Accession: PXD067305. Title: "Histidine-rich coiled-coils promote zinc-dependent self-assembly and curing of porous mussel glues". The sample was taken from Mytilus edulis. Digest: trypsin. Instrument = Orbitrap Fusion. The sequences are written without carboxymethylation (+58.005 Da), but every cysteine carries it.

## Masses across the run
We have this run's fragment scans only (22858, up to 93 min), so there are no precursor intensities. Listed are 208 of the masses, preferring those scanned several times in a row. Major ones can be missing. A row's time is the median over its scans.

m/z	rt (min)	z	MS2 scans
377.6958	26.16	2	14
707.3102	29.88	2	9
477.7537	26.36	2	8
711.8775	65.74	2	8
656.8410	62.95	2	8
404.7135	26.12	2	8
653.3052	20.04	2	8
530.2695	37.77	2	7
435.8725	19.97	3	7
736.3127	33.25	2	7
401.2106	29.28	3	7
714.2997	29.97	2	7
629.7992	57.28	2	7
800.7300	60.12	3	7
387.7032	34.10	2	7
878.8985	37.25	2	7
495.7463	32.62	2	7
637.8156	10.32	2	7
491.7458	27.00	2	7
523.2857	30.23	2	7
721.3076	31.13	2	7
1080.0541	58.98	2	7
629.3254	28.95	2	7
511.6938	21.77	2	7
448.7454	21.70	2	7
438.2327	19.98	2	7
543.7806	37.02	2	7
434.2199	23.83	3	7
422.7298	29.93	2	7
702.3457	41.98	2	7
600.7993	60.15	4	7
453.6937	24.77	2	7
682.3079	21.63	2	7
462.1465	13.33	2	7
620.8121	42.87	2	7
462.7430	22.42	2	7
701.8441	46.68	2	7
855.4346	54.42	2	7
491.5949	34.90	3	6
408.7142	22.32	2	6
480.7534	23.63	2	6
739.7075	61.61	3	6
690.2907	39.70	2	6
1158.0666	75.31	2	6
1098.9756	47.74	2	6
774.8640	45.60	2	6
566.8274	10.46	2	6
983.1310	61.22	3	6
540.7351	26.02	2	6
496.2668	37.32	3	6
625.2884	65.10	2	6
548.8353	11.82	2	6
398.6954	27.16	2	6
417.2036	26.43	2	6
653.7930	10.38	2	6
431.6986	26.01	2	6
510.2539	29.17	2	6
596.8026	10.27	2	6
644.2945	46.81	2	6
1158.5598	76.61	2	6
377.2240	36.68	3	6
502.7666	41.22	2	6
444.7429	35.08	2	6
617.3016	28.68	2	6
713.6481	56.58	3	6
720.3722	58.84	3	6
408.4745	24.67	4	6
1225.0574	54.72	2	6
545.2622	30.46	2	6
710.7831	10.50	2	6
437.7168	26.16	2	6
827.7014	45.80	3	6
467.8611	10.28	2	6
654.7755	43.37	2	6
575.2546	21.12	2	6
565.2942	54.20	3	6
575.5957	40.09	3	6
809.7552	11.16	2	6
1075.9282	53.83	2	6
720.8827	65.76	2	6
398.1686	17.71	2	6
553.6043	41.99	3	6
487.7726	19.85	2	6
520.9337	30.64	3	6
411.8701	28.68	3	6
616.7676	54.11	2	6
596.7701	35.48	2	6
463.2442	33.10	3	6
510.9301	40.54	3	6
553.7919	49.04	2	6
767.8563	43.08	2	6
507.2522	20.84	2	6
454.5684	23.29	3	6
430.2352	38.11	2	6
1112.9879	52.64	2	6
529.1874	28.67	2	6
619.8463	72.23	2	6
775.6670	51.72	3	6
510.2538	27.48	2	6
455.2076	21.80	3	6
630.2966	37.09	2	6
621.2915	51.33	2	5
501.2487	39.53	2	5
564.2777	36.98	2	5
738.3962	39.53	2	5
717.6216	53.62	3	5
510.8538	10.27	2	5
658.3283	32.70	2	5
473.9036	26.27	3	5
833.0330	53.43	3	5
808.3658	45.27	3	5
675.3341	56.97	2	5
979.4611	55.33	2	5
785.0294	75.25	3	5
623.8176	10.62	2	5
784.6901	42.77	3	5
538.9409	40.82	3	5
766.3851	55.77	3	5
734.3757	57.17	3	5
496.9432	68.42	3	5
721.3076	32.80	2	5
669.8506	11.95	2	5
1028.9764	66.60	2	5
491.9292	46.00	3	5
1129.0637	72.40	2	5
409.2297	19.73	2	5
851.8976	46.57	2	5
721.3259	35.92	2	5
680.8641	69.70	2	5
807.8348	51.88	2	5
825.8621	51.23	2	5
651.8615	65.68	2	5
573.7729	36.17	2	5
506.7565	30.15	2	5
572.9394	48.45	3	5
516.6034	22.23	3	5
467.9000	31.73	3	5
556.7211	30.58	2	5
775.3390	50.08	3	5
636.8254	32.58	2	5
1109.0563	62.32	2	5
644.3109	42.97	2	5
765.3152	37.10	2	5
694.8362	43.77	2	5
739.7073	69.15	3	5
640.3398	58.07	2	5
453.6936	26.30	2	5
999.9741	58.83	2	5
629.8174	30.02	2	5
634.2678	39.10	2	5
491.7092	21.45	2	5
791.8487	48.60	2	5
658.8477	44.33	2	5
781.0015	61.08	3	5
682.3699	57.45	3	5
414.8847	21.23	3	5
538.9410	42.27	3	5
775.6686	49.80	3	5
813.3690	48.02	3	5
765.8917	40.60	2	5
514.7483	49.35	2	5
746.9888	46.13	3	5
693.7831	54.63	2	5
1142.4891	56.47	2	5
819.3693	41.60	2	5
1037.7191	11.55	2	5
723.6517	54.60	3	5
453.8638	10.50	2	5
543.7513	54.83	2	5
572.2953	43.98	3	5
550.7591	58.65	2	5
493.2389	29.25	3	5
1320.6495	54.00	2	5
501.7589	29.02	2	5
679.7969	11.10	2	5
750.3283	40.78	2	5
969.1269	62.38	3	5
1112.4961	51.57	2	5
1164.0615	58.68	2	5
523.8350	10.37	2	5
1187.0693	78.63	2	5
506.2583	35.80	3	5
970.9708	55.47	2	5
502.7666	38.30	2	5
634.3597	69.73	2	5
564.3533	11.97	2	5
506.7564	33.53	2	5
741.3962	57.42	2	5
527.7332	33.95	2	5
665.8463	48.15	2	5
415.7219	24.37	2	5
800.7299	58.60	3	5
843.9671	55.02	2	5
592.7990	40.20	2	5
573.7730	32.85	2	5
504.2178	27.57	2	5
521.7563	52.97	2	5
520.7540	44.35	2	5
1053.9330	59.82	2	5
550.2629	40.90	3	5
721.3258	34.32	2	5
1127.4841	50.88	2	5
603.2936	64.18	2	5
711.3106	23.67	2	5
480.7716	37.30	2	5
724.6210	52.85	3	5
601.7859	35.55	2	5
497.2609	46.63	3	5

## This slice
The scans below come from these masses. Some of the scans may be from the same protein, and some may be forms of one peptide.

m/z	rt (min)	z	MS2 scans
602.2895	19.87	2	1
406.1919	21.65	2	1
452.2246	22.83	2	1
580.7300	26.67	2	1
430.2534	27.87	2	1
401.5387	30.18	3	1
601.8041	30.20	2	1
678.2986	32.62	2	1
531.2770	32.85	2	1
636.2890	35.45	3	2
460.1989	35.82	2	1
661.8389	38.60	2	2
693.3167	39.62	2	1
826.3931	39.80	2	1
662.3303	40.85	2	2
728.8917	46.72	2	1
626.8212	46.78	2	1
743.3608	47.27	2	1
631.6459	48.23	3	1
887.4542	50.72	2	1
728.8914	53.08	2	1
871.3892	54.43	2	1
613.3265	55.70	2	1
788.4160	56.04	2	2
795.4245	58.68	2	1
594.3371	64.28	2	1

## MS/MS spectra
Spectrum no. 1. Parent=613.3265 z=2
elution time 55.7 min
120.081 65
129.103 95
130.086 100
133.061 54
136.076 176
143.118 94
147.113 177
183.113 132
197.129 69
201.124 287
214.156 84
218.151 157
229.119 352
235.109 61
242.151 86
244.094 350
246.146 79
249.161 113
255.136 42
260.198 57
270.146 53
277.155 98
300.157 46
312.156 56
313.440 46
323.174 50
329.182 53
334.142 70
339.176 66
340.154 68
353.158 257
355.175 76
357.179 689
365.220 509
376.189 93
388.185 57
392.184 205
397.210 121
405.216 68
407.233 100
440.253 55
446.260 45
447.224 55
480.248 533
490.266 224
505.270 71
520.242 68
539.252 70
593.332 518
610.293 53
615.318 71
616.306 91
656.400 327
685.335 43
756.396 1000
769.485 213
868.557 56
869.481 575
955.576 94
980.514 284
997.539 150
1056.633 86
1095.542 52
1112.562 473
Proposed peptide: IDQLYLDFAK, 0.99
From: F-actin cross-linking protein (MEDL_7186, A0A8S3Q5J1)
Assigned peaks: 120.081 = F immonium, 129.103 = y1-H2O, 130.086 = y1-NH3, 136.076 = Y immonium, 147.113 = y1, 201.124 = a2, 214.156 = int QL-CO, 218.151 = y2, 229.119 = b2, 242.151 = int QL, 244.094 = int DQ, 249.161 = int LY-CO, 277.155 = int LY, 329.182 = a3, 334.142 = int DFA, 340.154 = b3-NH3, 357.179 = b3, 365.220 = y3, 376.189 = int LDF, 392.184 = int YLD, 405.216 = int QLY, 447.224 = int LDFA, 480.248 = y4, 490.266 = y8-H2O++, 505.270 = int LYLD, 520.242 = int DQLY, 539.252 = int YLDF, 593.332 = y5, 615.318 = b5-H2O, 616.306 = b5-NH3, 756.396 = y6, 869.481 = y7, 980.514 = y8-NH3, 997.539 = y8, 1095.542 = y9-NH3, 1112.562 = y9

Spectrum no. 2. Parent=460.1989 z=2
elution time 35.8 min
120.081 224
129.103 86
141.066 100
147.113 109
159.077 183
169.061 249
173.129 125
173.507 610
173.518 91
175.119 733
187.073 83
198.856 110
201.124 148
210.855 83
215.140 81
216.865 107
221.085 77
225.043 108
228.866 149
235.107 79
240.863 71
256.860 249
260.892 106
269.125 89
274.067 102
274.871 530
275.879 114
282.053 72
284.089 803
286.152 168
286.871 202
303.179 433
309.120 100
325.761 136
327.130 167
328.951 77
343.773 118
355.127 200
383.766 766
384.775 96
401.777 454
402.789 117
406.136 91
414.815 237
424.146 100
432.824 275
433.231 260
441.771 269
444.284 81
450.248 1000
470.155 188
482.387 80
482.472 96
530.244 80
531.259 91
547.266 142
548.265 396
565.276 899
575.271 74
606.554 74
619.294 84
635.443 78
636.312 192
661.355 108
Proposed peptide: [Gln->pyro-Glu]-QGDADFQR, 0.99
From: F-actin cross-linking protein (MEDL_7186, A0A8S3Q5J1)
Assigned peaks: 120.081 = F immonium, 141.066 = a2, 169.061 = b2, 175.119 = y1, 284.089 = b3, 286.152 = y2-NH3, 303.179 = y2, 327.130 = a4, 355.127 = b4, 450.248 = y3, 470.155 = b5, 547.266 = y4-H2O, 565.276 = y4, 636.312 = y5

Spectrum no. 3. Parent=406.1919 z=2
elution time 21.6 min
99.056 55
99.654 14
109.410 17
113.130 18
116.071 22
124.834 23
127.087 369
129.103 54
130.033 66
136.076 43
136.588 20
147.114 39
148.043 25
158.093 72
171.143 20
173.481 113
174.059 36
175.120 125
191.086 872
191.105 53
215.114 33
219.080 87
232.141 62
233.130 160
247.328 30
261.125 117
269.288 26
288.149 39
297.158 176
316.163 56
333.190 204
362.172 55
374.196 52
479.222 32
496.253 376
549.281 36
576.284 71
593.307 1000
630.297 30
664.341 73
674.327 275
Proposed peptide: M[Oxidation]APYTGR, 0.99
From: F-actin cross-linking protein (MEDL_7186, A0A8S3Q5J1)
Assigned peaks: 136.076 = Y immonium, 158.093 = y1-NH3, 175.120 = y1, 191.086 = a2, 215.114 = y2-NH3, 219.080 = b2, 232.141 = y2, 233.130 = int PY-CO, 261.125 = int PY, 288.149 = y5-H2O++, 297.158 = y5++, 316.163 = y3-NH3, 333.190 = y3, 362.172 = int PYT, 374.196 = prec-CH4SO++, 479.222 = y4-NH3, 496.253 = y4, 576.284 = y5-NH3, 593.307 = y5, 664.341 = y6

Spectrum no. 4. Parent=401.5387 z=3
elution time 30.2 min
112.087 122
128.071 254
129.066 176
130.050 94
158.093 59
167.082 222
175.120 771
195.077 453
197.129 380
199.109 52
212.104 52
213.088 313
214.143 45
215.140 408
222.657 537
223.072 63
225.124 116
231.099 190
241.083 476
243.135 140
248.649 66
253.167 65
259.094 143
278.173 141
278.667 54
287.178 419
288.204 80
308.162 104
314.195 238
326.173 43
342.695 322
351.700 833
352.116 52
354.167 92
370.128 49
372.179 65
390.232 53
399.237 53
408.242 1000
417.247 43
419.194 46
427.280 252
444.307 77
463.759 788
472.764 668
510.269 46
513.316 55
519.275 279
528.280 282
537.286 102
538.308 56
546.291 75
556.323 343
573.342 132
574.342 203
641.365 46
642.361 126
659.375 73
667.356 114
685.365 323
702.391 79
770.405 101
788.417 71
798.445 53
Proposed peptide: EEELEERLR, 0.45 / EEEELERLR, 0.30 / something else, 0.25
Assigned peaks, assuming the first: 112.087 = R-NH3 immonium, 158.093 = y1-NH3, 175.120 = y1, 214.143 = y3-NH3++, 215.140 = int EL-CO, 222.657 = y3++, 225.124 = int EL-H2O, 231.099 = a2, 241.083 = b2-H2O, 243.135 = int EL, 259.094 = b2, 278.173 = y4-H2O++, 278.667 = y4-NH3++, 287.178 = y4++, 288.204 = y2, 342.695 = y5-H2O++, 351.700 = y5++, 354.167 = int EEL-H2O, 370.128 = b3-H2O, 372.179 = int EEL, 399.237 = y6-H2O++, 408.242 = y6++, 427.280 = y3-NH3, 444.307 = y3, 463.759 = y7-H2O++, 472.764 = y7++, 528.280 = y8-H2O++, 537.286 = y8++, 556.323 = y4-NH3, 685.365 = y5-NH3, 702.391 = y5, 798.445 = y6-NH3

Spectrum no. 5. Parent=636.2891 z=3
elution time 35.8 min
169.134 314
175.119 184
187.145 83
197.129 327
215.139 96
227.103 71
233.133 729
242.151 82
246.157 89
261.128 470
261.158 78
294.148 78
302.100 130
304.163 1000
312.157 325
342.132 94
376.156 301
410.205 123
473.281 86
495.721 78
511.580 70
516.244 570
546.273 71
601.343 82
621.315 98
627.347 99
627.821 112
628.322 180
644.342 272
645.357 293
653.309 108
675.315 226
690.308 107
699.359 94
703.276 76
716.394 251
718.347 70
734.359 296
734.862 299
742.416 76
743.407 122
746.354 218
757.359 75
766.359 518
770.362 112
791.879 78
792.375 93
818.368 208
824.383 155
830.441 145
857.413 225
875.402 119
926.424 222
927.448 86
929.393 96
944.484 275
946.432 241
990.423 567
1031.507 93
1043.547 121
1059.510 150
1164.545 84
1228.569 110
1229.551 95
Proposed peptide: M[Oxidation]LDPEDM[Oxidation]VNSVKPDER, 0.99
From: F-actin cross-linking protein (MEDL_7186, A0A8S3Q5J1)
Assigned peaks: 175.119 = y1, 197.129 = b2-CH4SO, 227.103 = int PE, 233.133 = a2, 261.128 = b2, 304.163 = y2, 312.157 = b3-CH4SO, 342.132 = int DPE, 376.156 = b3, 516.244 = y4, 621.315 = y11-CH4SO++, 644.342 = y5, 653.309 = y11++, 734.359 = y13-CH4SO++, 734.862 = y13-CH4SO++ M+1, 743.407 = y6, 757.359 = y13-H2O++, 766.359 = y13++, 830.441 = y7, 944.484 = y8, 1043.547 = y9

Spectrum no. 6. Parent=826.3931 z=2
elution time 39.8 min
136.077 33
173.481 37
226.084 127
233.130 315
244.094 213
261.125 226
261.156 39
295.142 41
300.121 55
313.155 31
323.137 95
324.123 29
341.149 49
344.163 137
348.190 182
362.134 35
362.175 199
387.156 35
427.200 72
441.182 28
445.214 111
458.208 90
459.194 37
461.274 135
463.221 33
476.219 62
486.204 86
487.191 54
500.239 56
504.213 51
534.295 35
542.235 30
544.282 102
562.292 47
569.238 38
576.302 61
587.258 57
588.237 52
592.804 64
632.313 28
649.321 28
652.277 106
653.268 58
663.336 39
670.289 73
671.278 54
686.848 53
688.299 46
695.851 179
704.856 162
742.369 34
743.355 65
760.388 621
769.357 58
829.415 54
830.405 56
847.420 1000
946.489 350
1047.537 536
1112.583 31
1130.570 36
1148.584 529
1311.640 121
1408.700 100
Proposed peptide: ENPYTTVSPSDISNK, 0.99
From: F-actin cross-linking protein (MEDL_7186, A0A8S3Q5J1)
Assigned peaks: 136.077 = Y immonium, 226.084 = b2-H2O, 233.130 = int PY-CO, 244.094 = b2, 261.125 = int PY, 261.156 = y2, 300.121 = int PSD, 313.155 = a3, 323.137 = b3-H2O, 324.123 = b3-NH3, 341.149 = b3, 344.163 = int PYT-H2O, 348.190 = y3, 362.175 = int PYT, 387.156 = int SPSD, 461.274 = y4, 463.221 = int PYTT, 476.219 = a4, 486.204 = b4-H2O, 500.239 = int PSDIS, 504.213 = b4, 562.292 = int PYTTV, 576.302 = y5, 588.237 = b5-NH3, 649.321 = int PYTTVS, 663.336 = y6, 688.299 = b6-H2O, 695.851 = y13-H2O++, 704.856 = y13++, 743.355 = y7-NH3, 760.388 = y7, 829.415 = y8-H2O, 847.420 = y8, 946.489 = y9, 1047.537 = y10, 1130.570 = y11-H2O, 1148.584 = y11, 1311.640 = y12, 1408.700 = y13

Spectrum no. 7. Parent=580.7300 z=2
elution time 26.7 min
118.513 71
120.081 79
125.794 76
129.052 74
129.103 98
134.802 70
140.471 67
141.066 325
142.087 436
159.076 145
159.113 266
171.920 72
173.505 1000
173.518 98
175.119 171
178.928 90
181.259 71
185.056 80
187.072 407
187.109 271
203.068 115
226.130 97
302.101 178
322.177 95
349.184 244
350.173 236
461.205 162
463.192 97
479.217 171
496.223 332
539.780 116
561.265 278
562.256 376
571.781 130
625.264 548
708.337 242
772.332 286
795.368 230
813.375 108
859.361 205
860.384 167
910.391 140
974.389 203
Proposed peptide: ADDSFEM[Oxidation]SSR, 0.99
From: SHSP domain-containing protein (MEDL_53683, A0A8S3UD50)
Assigned peaks: 120.081 = F immonium, 159.076 = a2, 175.119 = y1, 187.072 = b2, 302.101 = b3, 349.184 = y3, 496.223 = y4, 561.265 = y5-CH4SO, 625.264 = y5, 708.337 = y6-CH4SO, 772.332 = y6, 795.368 = y7-CH4SO, 859.361 = y7, 910.391 = y8-CH4SO, 974.389 = y8

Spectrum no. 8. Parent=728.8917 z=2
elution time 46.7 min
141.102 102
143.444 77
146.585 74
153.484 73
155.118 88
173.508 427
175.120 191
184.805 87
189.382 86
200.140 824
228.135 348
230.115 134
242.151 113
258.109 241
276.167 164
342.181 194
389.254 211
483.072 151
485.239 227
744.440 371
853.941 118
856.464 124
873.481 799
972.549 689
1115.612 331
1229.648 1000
Proposed peptide: NINE[Methyl]VENQILTR, 0.90
From: F-actin cross-linking protein (MEDL_7186, A0A8S3Q5J1)
Assigned peaks: 175.120 = y1, 200.140 = a2, 228.135 = b2, 230.115 = int NE[Methyl]-CO, 242.151 = int QI, 258.109 = int NE[Methyl], 276.167 = y2, 342.181 = b3, 389.254 = y3, 485.239 = b4, 744.440 = y6, 856.464 = y7-NH3, 873.481 = y7, 972.549 = y8, 1115.612 = y9, 1229.648 = y10

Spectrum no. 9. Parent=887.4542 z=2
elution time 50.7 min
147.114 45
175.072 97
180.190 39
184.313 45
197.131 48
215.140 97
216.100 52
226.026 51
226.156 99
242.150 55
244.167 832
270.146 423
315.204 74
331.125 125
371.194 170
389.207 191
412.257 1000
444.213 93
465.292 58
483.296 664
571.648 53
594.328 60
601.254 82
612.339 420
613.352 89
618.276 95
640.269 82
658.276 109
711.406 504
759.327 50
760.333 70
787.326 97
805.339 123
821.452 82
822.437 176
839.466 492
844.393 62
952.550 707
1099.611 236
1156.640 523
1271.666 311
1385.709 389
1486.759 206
Proposed peptide: SSLTNDGFLQVEAPAPK, 0.99
From: SHSP domain-containing protein (MEDL_53683, A0A8S3UD50)
Assigned peaks: 147.114 = y1, 175.072 = b2, 197.131 = int LT-H2O, 215.140 = int LT, 216.100 = int TN, 226.156 = y2-H2O, 242.150 = int LQ, 244.167 = y2, 270.146 = b3-H2O, 315.204 = y3, 331.125 = int TND, 371.194 = b4-H2O, 389.207 = b4, 412.257 = y4, 444.213 = int LTND, 483.296 = y5, 594.328 = y6-H2O, 601.254 = b6-NH3, 612.339 = y6, 618.276 = b6, 658.276 = b7-NH3, 711.406 = y7, 805.339 = b8-NH3, 821.452 = y8-H2O, 822.437 = y8-NH3, 839.466 = y8, 952.550 = y9, 1099.611 = y10, 1156.640 = y11, 1271.666 = y12, 1385.709 = y13, 1486.759 = y14

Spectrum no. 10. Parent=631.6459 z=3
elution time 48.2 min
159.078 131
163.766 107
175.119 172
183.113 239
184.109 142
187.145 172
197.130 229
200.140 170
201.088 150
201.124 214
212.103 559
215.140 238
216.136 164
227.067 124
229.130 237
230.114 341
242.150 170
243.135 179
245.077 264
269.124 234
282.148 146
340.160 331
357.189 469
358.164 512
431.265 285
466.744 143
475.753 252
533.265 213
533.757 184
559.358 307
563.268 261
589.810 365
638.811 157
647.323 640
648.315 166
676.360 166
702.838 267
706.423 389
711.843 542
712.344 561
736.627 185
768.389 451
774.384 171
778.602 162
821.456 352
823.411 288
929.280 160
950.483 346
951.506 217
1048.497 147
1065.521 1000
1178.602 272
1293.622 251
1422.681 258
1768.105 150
Proposed peptide: AGTQIEDIDEDFKNGLK, 0.99
From: F-actin cross-linking protein (MEDL_7186, A0A8S3Q5J1)
Assigned peaks: 159.078 = int GT, 212.103 = b3-H2O, 215.140 = int IE-CO, 216.136 = y4++, 227.067 = int ED-H2O, 230.114 = b3, 242.150 = int QI, 243.135 = int IE, 245.077 = int ED, 340.160 = b4-H2O, 358.164 = int IED, 431.265 = y4, 466.744 = y8-H2O++, 475.753 = y8++, 533.265 = y9++, 559.358 = y5, 589.810 = y10++, 638.811 = y11-NH3++, 647.323 = y11++, 702.838 = y12-H2O++, 706.423 = y6, 711.843 = y12++, 712.344 = y12++ M+1, 768.389 = y13++, 821.456 = y7, 823.411 = y14-H2O++, 950.483 = y8, 1048.497 = y9-NH3, 1065.521 = y9, 1178.602 = y10, 1293.622 = y11, 1422.681 = y12

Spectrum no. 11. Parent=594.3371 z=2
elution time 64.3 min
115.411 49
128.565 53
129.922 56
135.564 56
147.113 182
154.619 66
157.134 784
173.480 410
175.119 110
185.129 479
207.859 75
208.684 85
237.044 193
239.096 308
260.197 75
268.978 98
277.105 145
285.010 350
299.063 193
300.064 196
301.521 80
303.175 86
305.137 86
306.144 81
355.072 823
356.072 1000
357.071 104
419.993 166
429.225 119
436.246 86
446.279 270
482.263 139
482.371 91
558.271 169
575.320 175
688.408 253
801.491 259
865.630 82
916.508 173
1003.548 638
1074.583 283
Proposed peptide: LASDLLEWIK, 0.99
From: F-actin cross-linking protein (MEDL_7186, A0A8S3Q5J1)
Assigned peaks: 147.113 = y1, 157.134 = a2, 185.129 = b2, 260.197 = y2, 446.279 = y3, 482.263 = b5-H2O, 575.320 = y4, 688.408 = y5, 801.491 = y6, 916.508 = y7, 1003.548 = y8, 1074.583 = y9

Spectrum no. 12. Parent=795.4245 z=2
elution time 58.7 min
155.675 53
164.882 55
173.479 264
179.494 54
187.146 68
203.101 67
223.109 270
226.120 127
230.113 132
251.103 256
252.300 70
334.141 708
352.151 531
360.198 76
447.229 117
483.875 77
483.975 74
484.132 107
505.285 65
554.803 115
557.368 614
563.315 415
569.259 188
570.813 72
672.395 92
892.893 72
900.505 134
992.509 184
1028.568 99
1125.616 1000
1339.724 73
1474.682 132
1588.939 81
Proposed peptide: none found

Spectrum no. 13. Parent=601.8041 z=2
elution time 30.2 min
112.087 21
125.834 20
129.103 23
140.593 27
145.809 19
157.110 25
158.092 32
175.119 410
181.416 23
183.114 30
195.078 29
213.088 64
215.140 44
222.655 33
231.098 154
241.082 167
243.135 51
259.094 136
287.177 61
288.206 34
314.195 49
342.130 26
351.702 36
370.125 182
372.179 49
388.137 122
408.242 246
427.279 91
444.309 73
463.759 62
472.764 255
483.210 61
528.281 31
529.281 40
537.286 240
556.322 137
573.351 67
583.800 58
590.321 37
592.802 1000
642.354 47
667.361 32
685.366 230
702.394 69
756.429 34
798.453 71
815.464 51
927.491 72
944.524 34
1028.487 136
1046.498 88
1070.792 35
Proposed peptide: EEELEERLR, 0.75 / something else, 0.25
Assigned peaks: 112.087 = R-NH3 immonium, 157.110 = y1-H2O, 158.092 = y1-NH3, 175.119 = y1, 215.140 = int EL-CO, 231.098 = a2, 241.082 = b2-H2O, 243.135 = int EL, 259.094 = b2, 287.177 = y4++, 288.206 = y2, 351.702 = y5++, 370.125 = b3-H2O, 372.179 = int EEL, 388.137 = b3, 408.242 = y6++, 427.279 = y3-NH3, 444.309 = y3, 463.759 = y7-H2O++, 472.764 = y7++, 483.210 = b4-H2O, 528.281 = y8-H2O++, 537.286 = y8++, 556.322 = y4-NH3, 573.351 = y4, 592.802 = prec-H2O++, 685.366 = y5-NH3, 702.394 = y5, 798.453 = y6-NH3, 815.464 = y6, 927.491 = y7-NH3, 944.524 = y7, 1028.487 = b8

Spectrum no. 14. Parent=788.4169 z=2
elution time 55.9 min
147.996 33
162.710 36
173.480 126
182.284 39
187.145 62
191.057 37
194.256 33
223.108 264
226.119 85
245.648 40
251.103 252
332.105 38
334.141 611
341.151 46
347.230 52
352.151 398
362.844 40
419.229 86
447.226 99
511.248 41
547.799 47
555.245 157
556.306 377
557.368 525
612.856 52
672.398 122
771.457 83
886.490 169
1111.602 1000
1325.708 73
Proposed peptide: SYTLPQDVDPLSLK, 0.99
From: SHSP domain-containing protein (MEDL_53683, A0A8S3UD50)
Assigned peaks: 223.108 = a2, 226.119 = int PQ, 251.103 = b2, 334.141 = b3-H2O, 347.230 = y3, 352.151 = b3, 447.226 = b4-H2O, 555.245 = int PQDVD, 556.306 = y10++, 557.368 = y5, 672.398 = y6, 771.457 = y7, 886.490 = y8, 1111.602 = y10

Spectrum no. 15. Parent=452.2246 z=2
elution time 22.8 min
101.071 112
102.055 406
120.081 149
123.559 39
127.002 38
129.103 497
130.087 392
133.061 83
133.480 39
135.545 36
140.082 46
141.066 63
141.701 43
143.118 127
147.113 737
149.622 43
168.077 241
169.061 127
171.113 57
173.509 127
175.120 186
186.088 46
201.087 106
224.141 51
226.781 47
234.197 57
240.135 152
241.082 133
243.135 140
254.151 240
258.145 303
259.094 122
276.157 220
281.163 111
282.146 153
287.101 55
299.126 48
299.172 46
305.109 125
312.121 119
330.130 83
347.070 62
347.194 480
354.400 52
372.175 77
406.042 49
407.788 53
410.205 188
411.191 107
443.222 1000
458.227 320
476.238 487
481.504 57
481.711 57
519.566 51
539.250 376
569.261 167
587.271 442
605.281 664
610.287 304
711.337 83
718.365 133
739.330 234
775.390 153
Proposed peptide: QGLEEAEK, 0.99
From: F-actin cross-linking protein (MEDL_7186, A0A8S3Q5J1)
Assigned peaks: 101.071 = a1, 102.055 = E immonium, 129.103 = y1-H2O, 130.087 = y1-NH3, 143.118 = int GL-CO, 147.113 = y1, 168.077 = b2-H2O, 169.061 = b2-NH3, 171.113 = int GL, 186.088 = b2, 201.087 = int EA, 241.082 = int EE-H2O, 243.135 = int LE, 258.145 = y2-H2O, 259.094 = int EE, 276.157 = y2, 281.163 = b3-H2O, 282.146 = b3-NH3, 299.172 = b3, 312.121 = int EEA-H2O, 330.130 = int EEA, 347.194 = y3, 410.205 = b4-H2O, 411.191 = b4-NH3, 443.222 = prec-H2O++, 458.227 = y4-H2O, 476.238 = y4, 539.250 = b5-H2O, 587.271 = y5-H2O, 605.281 = y5, 610.287 = b6-H2O, 718.365 = y6, 739.330 = b7-H2O, 775.390 = y7

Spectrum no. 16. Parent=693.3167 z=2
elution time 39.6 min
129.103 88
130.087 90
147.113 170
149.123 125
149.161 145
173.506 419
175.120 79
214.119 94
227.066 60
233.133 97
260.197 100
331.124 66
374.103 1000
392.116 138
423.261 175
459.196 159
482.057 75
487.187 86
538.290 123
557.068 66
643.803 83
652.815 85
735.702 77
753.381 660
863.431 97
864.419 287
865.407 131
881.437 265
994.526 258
Proposed peptide: EDM[Oxidation]LQSQDYLK, 0.99
From: F-actin cross-linking protein (MEDL_7186, A0A8S3Q5J1)
Assigned peaks: 129.103 = y1-H2O, 130.087 = y1-NH3, 147.113 = y1, 227.066 = b2-H2O, 260.197 = y2, 331.124 = int SQD, 374.103 = b3-H2O, 392.116 = b3, 423.261 = y3, 487.187 = b4-H2O, 538.290 = y4, 753.381 = y6, 863.431 = y7-H2O, 864.419 = y7-NH3, 881.437 = y7, 994.526 = y8

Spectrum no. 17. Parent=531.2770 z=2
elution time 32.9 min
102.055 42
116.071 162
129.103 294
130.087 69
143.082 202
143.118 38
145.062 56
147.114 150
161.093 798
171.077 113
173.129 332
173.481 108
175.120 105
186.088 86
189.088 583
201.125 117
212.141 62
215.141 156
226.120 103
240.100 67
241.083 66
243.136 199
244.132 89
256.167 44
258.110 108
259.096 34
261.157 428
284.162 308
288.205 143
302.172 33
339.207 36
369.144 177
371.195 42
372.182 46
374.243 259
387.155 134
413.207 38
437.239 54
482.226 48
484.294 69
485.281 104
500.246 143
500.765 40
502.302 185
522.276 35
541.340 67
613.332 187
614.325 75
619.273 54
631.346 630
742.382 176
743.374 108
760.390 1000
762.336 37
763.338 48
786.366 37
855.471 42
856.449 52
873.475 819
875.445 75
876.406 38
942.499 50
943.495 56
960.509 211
Proposed peptide: TSLEEQLNK, 0.99
From: F-actin cross-linking protein (MEDL_7186, A0A8S3Q5J1)
Assigned peaks: 102.055 = E immonium, 129.103 = y1-H2O, 130.087 = y1-NH3, 147.114 = y1, 161.093 = a2, 171.077 = b2-H2O, 173.129 = int SL-CO, 189.088 = b2, 201.125 = int SL, 215.141 = int LE-CO, 240.100 = int EQ-H2O, 241.083 = int EE-H2O, 243.136 = int LE, 244.132 = y2-NH3, 258.110 = int EQ, 259.096 = int EE, 261.157 = y2, 284.162 = b3-H2O, 302.172 = b3, 369.144 = int EEQ-H2O, 371.195 = int EQL, 372.182 = y6-NH3++, 374.243 = y3, 387.155 = int EEQ, 413.207 = b4-H2O, 437.239 = y7++, 484.294 = y4-H2O, 485.281 = y4-NH3, 502.302 = y4, 522.276 = prec-H2O++, 613.332 = y5-H2O, 614.325 = y5-NH3, 631.346 = y5, 742.382 = y6-H2O, 760.390 = y6, 855.471 = y7-H2O, 856.449 = y7-NH3, 873.475 = y7, 942.499 = y8-H2O, 943.495 = y8-H2O M+1, 960.509 = y8

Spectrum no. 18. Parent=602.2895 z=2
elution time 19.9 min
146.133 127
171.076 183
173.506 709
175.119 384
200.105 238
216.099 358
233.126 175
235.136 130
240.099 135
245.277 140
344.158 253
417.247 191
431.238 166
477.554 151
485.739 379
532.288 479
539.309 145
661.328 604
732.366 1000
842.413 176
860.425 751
Proposed peptide: SGAQQAETAANR, 0.99
From: F-actin cross-linking protein (MEDL_7186, A0A8S3Q5J1)
Assigned peaks: 175.119 = y1, 200.105 = int AQ, 216.099 = b3, 344.158 = b4, 431.238 = y4, 485.739 = y9-H2O++, 532.288 = y5, 661.328 = y6, 732.366 = y7, 842.413 = y8-H2O, 860.425 = y8

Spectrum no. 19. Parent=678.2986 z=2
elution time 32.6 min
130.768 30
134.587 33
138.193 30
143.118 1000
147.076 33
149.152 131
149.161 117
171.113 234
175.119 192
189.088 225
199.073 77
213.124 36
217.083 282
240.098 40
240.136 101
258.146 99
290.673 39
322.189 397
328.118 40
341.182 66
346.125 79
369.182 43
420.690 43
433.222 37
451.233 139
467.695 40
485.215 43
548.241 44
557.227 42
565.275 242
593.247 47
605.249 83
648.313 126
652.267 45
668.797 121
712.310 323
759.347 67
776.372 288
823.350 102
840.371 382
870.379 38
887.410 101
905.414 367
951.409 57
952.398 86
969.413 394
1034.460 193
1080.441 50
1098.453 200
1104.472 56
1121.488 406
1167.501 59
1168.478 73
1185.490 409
Proposed peptide: GISEEQM[Oxidation]NEFR, 0.99
From: F-actin cross-linking protein (MEDL_7186, A0A8S3Q5J1)
Assigned peaks: 143.118 = a2, 171.113 = b2, 175.119 = y1, 189.088 = int SE-CO, 199.073 = int SE-H2O, 217.083 = int SE, 240.136 = b3-H2O, 258.146 = b3, 322.189 = y2, 328.118 = int SEE-H2O, 346.125 = int SEE, 369.182 = b4-H2O, 420.690 = y6++, 433.222 = y3-H2O, 451.233 = y3, 485.215 = y7++, 565.275 = y4, 593.247 = y9++, 648.313 = y5-CH4SO, 712.310 = y5, 776.372 = y6-CH4SO, 823.350 = y6-NH3, 840.371 = y6, 905.414 = y7-CH4SO, 951.409 = y7-H2O, 969.413 = y7, 1034.460 = y8-CH4SO, 1080.441 = y8-H2O, 1098.453 = y8, 1121.488 = y9-CH4SO, 1185.490 = y9

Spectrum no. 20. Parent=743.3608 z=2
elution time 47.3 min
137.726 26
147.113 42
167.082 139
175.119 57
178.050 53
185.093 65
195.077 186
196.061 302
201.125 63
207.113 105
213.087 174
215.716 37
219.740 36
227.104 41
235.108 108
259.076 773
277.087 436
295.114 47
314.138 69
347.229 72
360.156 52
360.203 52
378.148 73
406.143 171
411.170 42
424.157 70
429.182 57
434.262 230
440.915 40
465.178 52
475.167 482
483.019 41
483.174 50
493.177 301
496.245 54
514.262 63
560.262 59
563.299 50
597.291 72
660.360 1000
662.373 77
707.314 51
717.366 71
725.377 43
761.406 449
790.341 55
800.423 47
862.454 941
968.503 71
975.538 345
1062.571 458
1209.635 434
Proposed peptide: EM[Oxidation]FSLTTPESSLK, 0.99
From: SHSP domain-containing protein (MEDL_53683, A0A8S3UD50)
Assigned peaks: 147.113 = y1, 201.125 = int SL, 207.113 = int FS-CO, 213.087 = b2-CH4SO, 227.104 = int PE, 235.108 = int FS, 259.076 = b2-H2O, 277.087 = b2, 295.114 = int M[Oxidation]F, 314.138 = int PES, 347.229 = y3, 360.156 = b3-CH4SO, 406.143 = b3-H2O, 424.157 = b3, 434.262 = y4, 493.177 = b4-H2O, 563.299 = y5, 660.360 = y6, 707.314 = b6-H2O, 761.406 = y7, 862.454 = y8, 975.538 = y9, 1062.571 = y10, 1209.635 = y11

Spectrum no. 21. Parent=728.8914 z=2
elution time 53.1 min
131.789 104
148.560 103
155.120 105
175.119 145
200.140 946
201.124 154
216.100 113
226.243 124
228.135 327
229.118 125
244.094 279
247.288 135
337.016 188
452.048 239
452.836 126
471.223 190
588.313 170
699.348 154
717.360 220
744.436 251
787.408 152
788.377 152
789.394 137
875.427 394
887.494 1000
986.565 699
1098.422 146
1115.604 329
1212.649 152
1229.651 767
Same precursor as scan 8, but 6 min later. A modification may sit on another residue here, which would move the fragments between the two sites. The peaks in common include that scan's b2, y1, y6, y9 and y10.
Proposed peptide: NINEVE[Methyl]NQILTR, 0.90
From: F-actin cross-linking protein (MEDL_7186, A0A8S3Q5J1)
Assigned peaks: 175.119 = y1, 200.140 = a2, 201.124 = int EV-CO, 216.100 = int NE-CO, 228.135 = b2, 229.118 = int EV, 244.094 = int NE, 471.223 = b4, 744.436 = y6, 887.494 = y7, 986.565 = y8, 1115.604 = y9, 1229.651 = y10

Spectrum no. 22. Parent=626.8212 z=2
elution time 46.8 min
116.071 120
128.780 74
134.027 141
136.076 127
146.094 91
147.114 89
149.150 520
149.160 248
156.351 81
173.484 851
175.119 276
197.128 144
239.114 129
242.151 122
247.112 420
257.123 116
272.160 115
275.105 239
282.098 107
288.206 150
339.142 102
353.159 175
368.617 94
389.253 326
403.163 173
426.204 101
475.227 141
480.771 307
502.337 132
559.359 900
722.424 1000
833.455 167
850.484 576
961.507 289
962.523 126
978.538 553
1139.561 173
Proposed peptide: LCQQYGLTLR, 0.99
From: F-actin cross-linking protein (MEDL_7186, A0A8S3Q5J1)
Assigned peaks: 136.076 = Y immonium, 175.119 = y1, 247.112 = a2, 257.123 = int QQ, 272.160 = int GLT, 275.105 = b2, 288.206 = y2, 389.253 = y3, 403.163 = b3, 480.771 = y8-H2O++, 502.337 = y4, 559.359 = y5, 722.424 = y6, 833.455 = y7-NH3, 850.484 = y7, 961.507 = y8-NH3, 978.538 = y8, 1139.561 = y9

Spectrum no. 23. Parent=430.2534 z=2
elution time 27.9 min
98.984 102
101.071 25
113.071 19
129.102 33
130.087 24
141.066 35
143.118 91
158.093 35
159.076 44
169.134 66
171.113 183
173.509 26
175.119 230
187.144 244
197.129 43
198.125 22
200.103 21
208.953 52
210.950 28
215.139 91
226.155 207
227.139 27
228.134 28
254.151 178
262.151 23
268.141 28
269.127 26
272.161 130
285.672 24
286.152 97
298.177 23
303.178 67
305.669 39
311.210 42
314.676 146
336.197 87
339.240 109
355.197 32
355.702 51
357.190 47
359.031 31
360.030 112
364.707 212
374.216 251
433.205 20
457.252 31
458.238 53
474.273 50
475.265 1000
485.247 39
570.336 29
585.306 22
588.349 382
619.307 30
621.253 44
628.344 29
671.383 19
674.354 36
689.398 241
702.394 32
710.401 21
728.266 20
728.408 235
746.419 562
Proposed peptide: LGTLTAQR, 0.99
From: F-actin cross-linking protein (MEDL_7186, A0A8S3Q5J1)
Assigned peaks: 101.071 = Q immonium, 141.066 = int GT-H2O, 143.118 = a2, 158.093 = y1-NH3, 159.076 = int GT, 171.113 = b2, 175.119 = y1, 187.144 = int TL-CO, 197.129 = int TL-H2O, 200.103 = int AQ, 215.139 = int TL, 254.151 = b3-H2O, 272.161 = b3, 285.672 = y5-H2O++, 286.152 = y2-NH3, 303.178 = y2, 336.197 = y6-H2O++, 357.190 = y3-NH3, 364.707 = y7-H2O++, 374.216 = y3, 457.252 = y4-H2O, 458.238 = y4-NH3, 475.265 = y4, 570.336 = y5-H2O, 588.349 = y5, 671.383 = y6-H2O, 689.398 = y6, 728.408 = y7-H2O, 746.419 = y7

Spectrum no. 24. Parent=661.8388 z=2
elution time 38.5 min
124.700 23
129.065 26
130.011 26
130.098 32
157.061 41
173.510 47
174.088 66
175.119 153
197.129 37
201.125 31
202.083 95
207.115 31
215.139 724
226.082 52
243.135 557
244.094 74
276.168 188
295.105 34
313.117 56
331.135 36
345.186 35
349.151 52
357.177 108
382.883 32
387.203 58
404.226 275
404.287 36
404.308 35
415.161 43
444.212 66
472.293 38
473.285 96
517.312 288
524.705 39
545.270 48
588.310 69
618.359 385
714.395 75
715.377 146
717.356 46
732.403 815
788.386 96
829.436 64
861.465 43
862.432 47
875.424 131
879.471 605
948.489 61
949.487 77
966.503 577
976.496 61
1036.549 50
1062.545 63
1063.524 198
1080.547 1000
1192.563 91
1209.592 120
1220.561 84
Proposed peptide: LENSFNTLQTR, 0.99
From: F-actin cross-linking protein (MEDL_7186, A0A8S3Q5J1)
Assigned peaks: 174.088 = int NS-CO, 175.119 = y1, 202.083 = int NS, 215.139 = a2, 226.082 = int EN-H2O, 243.135 = b2, 244.094 = int EN, 276.168 = y2, 349.151 = int NSF, 357.177 = b3, 387.203 = y3-NH3, 404.226 = y3, 444.212 = b4, 517.312 = y4, 618.359 = y5, 714.395 = y6-H2O, 715.377 = y6-NH3, 732.403 = y6, 861.465 = y7-H2O, 879.471 = y7, 948.489 = y8-H2O, 966.503 = y8, 1062.545 = y9-H2O, 1063.524 = y9-NH3, 1080.547 = y9, 1192.563 = y10-NH3, 1209.592 = y10

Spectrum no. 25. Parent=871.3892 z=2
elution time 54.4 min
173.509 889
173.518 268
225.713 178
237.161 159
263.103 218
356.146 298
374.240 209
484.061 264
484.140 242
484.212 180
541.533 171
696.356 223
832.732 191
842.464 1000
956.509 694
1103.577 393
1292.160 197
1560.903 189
Proposed peptide: FDCSQFNPEEIQVK, 0.90
From: SHSP domain-containing protein (MEDL_53683, A0A8S3UD50)
Assigned peaks: 263.103 = b2, 356.146 = int PEE, 374.240 = y3, 696.356 = int PEEIQV, 842.464 = y7, 956.509 = y8, 1103.577 = y9

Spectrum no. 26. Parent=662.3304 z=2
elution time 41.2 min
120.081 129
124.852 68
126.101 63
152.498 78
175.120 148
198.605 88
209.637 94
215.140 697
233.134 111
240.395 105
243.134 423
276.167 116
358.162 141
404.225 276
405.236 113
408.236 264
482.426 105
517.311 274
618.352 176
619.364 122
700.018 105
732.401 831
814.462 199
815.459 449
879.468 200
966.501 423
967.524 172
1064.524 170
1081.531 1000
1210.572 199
Compared with scan 24, this peptide measures about 0.98 Da heavier. Recurring here: that scan's y1, y2, y3, y4, y5, y6, y7 and y8. Shifted by that mass: that scan's b3 to 358.162, y9 to 1081.531, y10 to 1210.572.
Proposed peptide: LEN[Deamidated]SFNTLQTR, 0.99
From: F-actin cross-linking protein (MEDL_7186, A0A8S3Q5J1)
Assigned peaks: 120.081 = F immonium, 175.120 = y1, 215.140 = a2, 243.134 = b2, 276.167 = y2, 358.162 = b3, 404.225 = y3, 517.311 = y4, 618.352 = y5, 732.401 = y6, 879.468 = y7, 966.501 = y8, 1081.531 = y9, 1210.572 = y10

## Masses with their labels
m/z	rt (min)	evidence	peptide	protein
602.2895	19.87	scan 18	SGAQQAETAANR	F-actin cross-linking protein (A0A8S3Q5J1)
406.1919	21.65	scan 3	M[Oxidation]APYTGR	F-actin cross-linking protein (A0A8S3Q5J1)
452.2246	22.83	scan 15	QGLEEAEK	F-actin cross-linking protein (A0A8S3Q5J1)
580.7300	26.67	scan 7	ADDSFEM[Oxidation]SSR	SHSP domain-containing protein (A0A8S3UD50)
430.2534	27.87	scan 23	LGTLTAQR	F-actin cross-linking protein (A0A8S3Q5J1)
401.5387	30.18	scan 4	EEELEERLR (only a guess)	-
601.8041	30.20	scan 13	EEELEERLR (uncertain)	-
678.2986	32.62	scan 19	GISEEQM[Oxidation]NEFR	F-actin cross-linking protein (A0A8S3Q5J1)
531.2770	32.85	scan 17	TSLEEQLNK	F-actin cross-linking protein (A0A8S3Q5J1)
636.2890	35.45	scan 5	M[Oxidation]LDPEDM[Oxidation]VNSVKPDER	F-actin cross-linking protein (A0A8S3Q5J1)
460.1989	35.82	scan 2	[Gln->pyro-Glu]-QGDADFQR	F-actin cross-linking protein (A0A8S3Q5J1)
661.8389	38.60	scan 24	LENSFNTLQTR	F-actin cross-linking protein (A0A8S3Q5J1)
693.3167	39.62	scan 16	EDM[Oxidation]LQSQDYLK	F-actin cross-linking protein (A0A8S3Q5J1)
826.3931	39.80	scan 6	ENPYTTVSPSDISNK	F-actin cross-linking protein (A0A8S3Q5J1)
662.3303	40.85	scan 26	LEN[Deamidated]SFNTLQTR	F-actin cross-linking protein (A0A8S3Q5J1)
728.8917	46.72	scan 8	NINE[Methyl]VENQILTR	F-actin cross-linking protein (A0A8S3Q5J1)
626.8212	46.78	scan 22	LCQQYGLTLR	F-actin cross-linking protein (A0A8S3Q5J1)
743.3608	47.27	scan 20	EM[Oxidation]FSLTTPESSLK	SHSP domain-containing protein (A0A8S3UD50)
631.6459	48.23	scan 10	AGTQIEDIDEDFKNGLK	F-actin cross-linking protein (A0A8S3Q5J1)
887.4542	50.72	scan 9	SSLTNDGFLQVEAPAPK	SHSP domain-containing protein (A0A8S3UD50)
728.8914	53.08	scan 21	NINEVE[Methyl]NQILTR	F-actin cross-linking protein (A0A8S3Q5J1)
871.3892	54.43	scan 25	FDCSQFNPEEIQVK	SHSP domain-containing protein (A0A8S3UD50)
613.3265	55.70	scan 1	IDQLYLDFAK	F-actin cross-linking protein (A0A8S3Q5J1)
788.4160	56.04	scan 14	SYTLPQDVDPLSLK	SHSP domain-containing protein (A0A8S3UD50)
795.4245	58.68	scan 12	unlabelled	-
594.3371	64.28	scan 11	LASDLLEWIK	F-actin cross-linking protein (A0A8S3Q5J1)

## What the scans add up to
- Scans 1, 2, 3, 5, 6, 8, 10, 11, 15, 16, 17, 18, 19, 21, 22, 23, 24 and 26: 16 peptides of F-actin cross-linking protein (MEDL_7186, A0A8S3Q5J1). These scans cover residues 45-61, 218-233, 247-258, 279-288, 331-341, 411-421, 483-490, 492-499, 504-513, 575-599, 658-666, 723-734, 738-748, 783-790 and 860-866 of its 888 residues.
- Scans 7, 9, 14, 20 and 25: 5 peptides of SHSP domain-containing protein (MEDL_53683, A0A8S3UD50). These scans cover residues 4-13, 62-74, 93-106 and 134-164 of its 181 residues.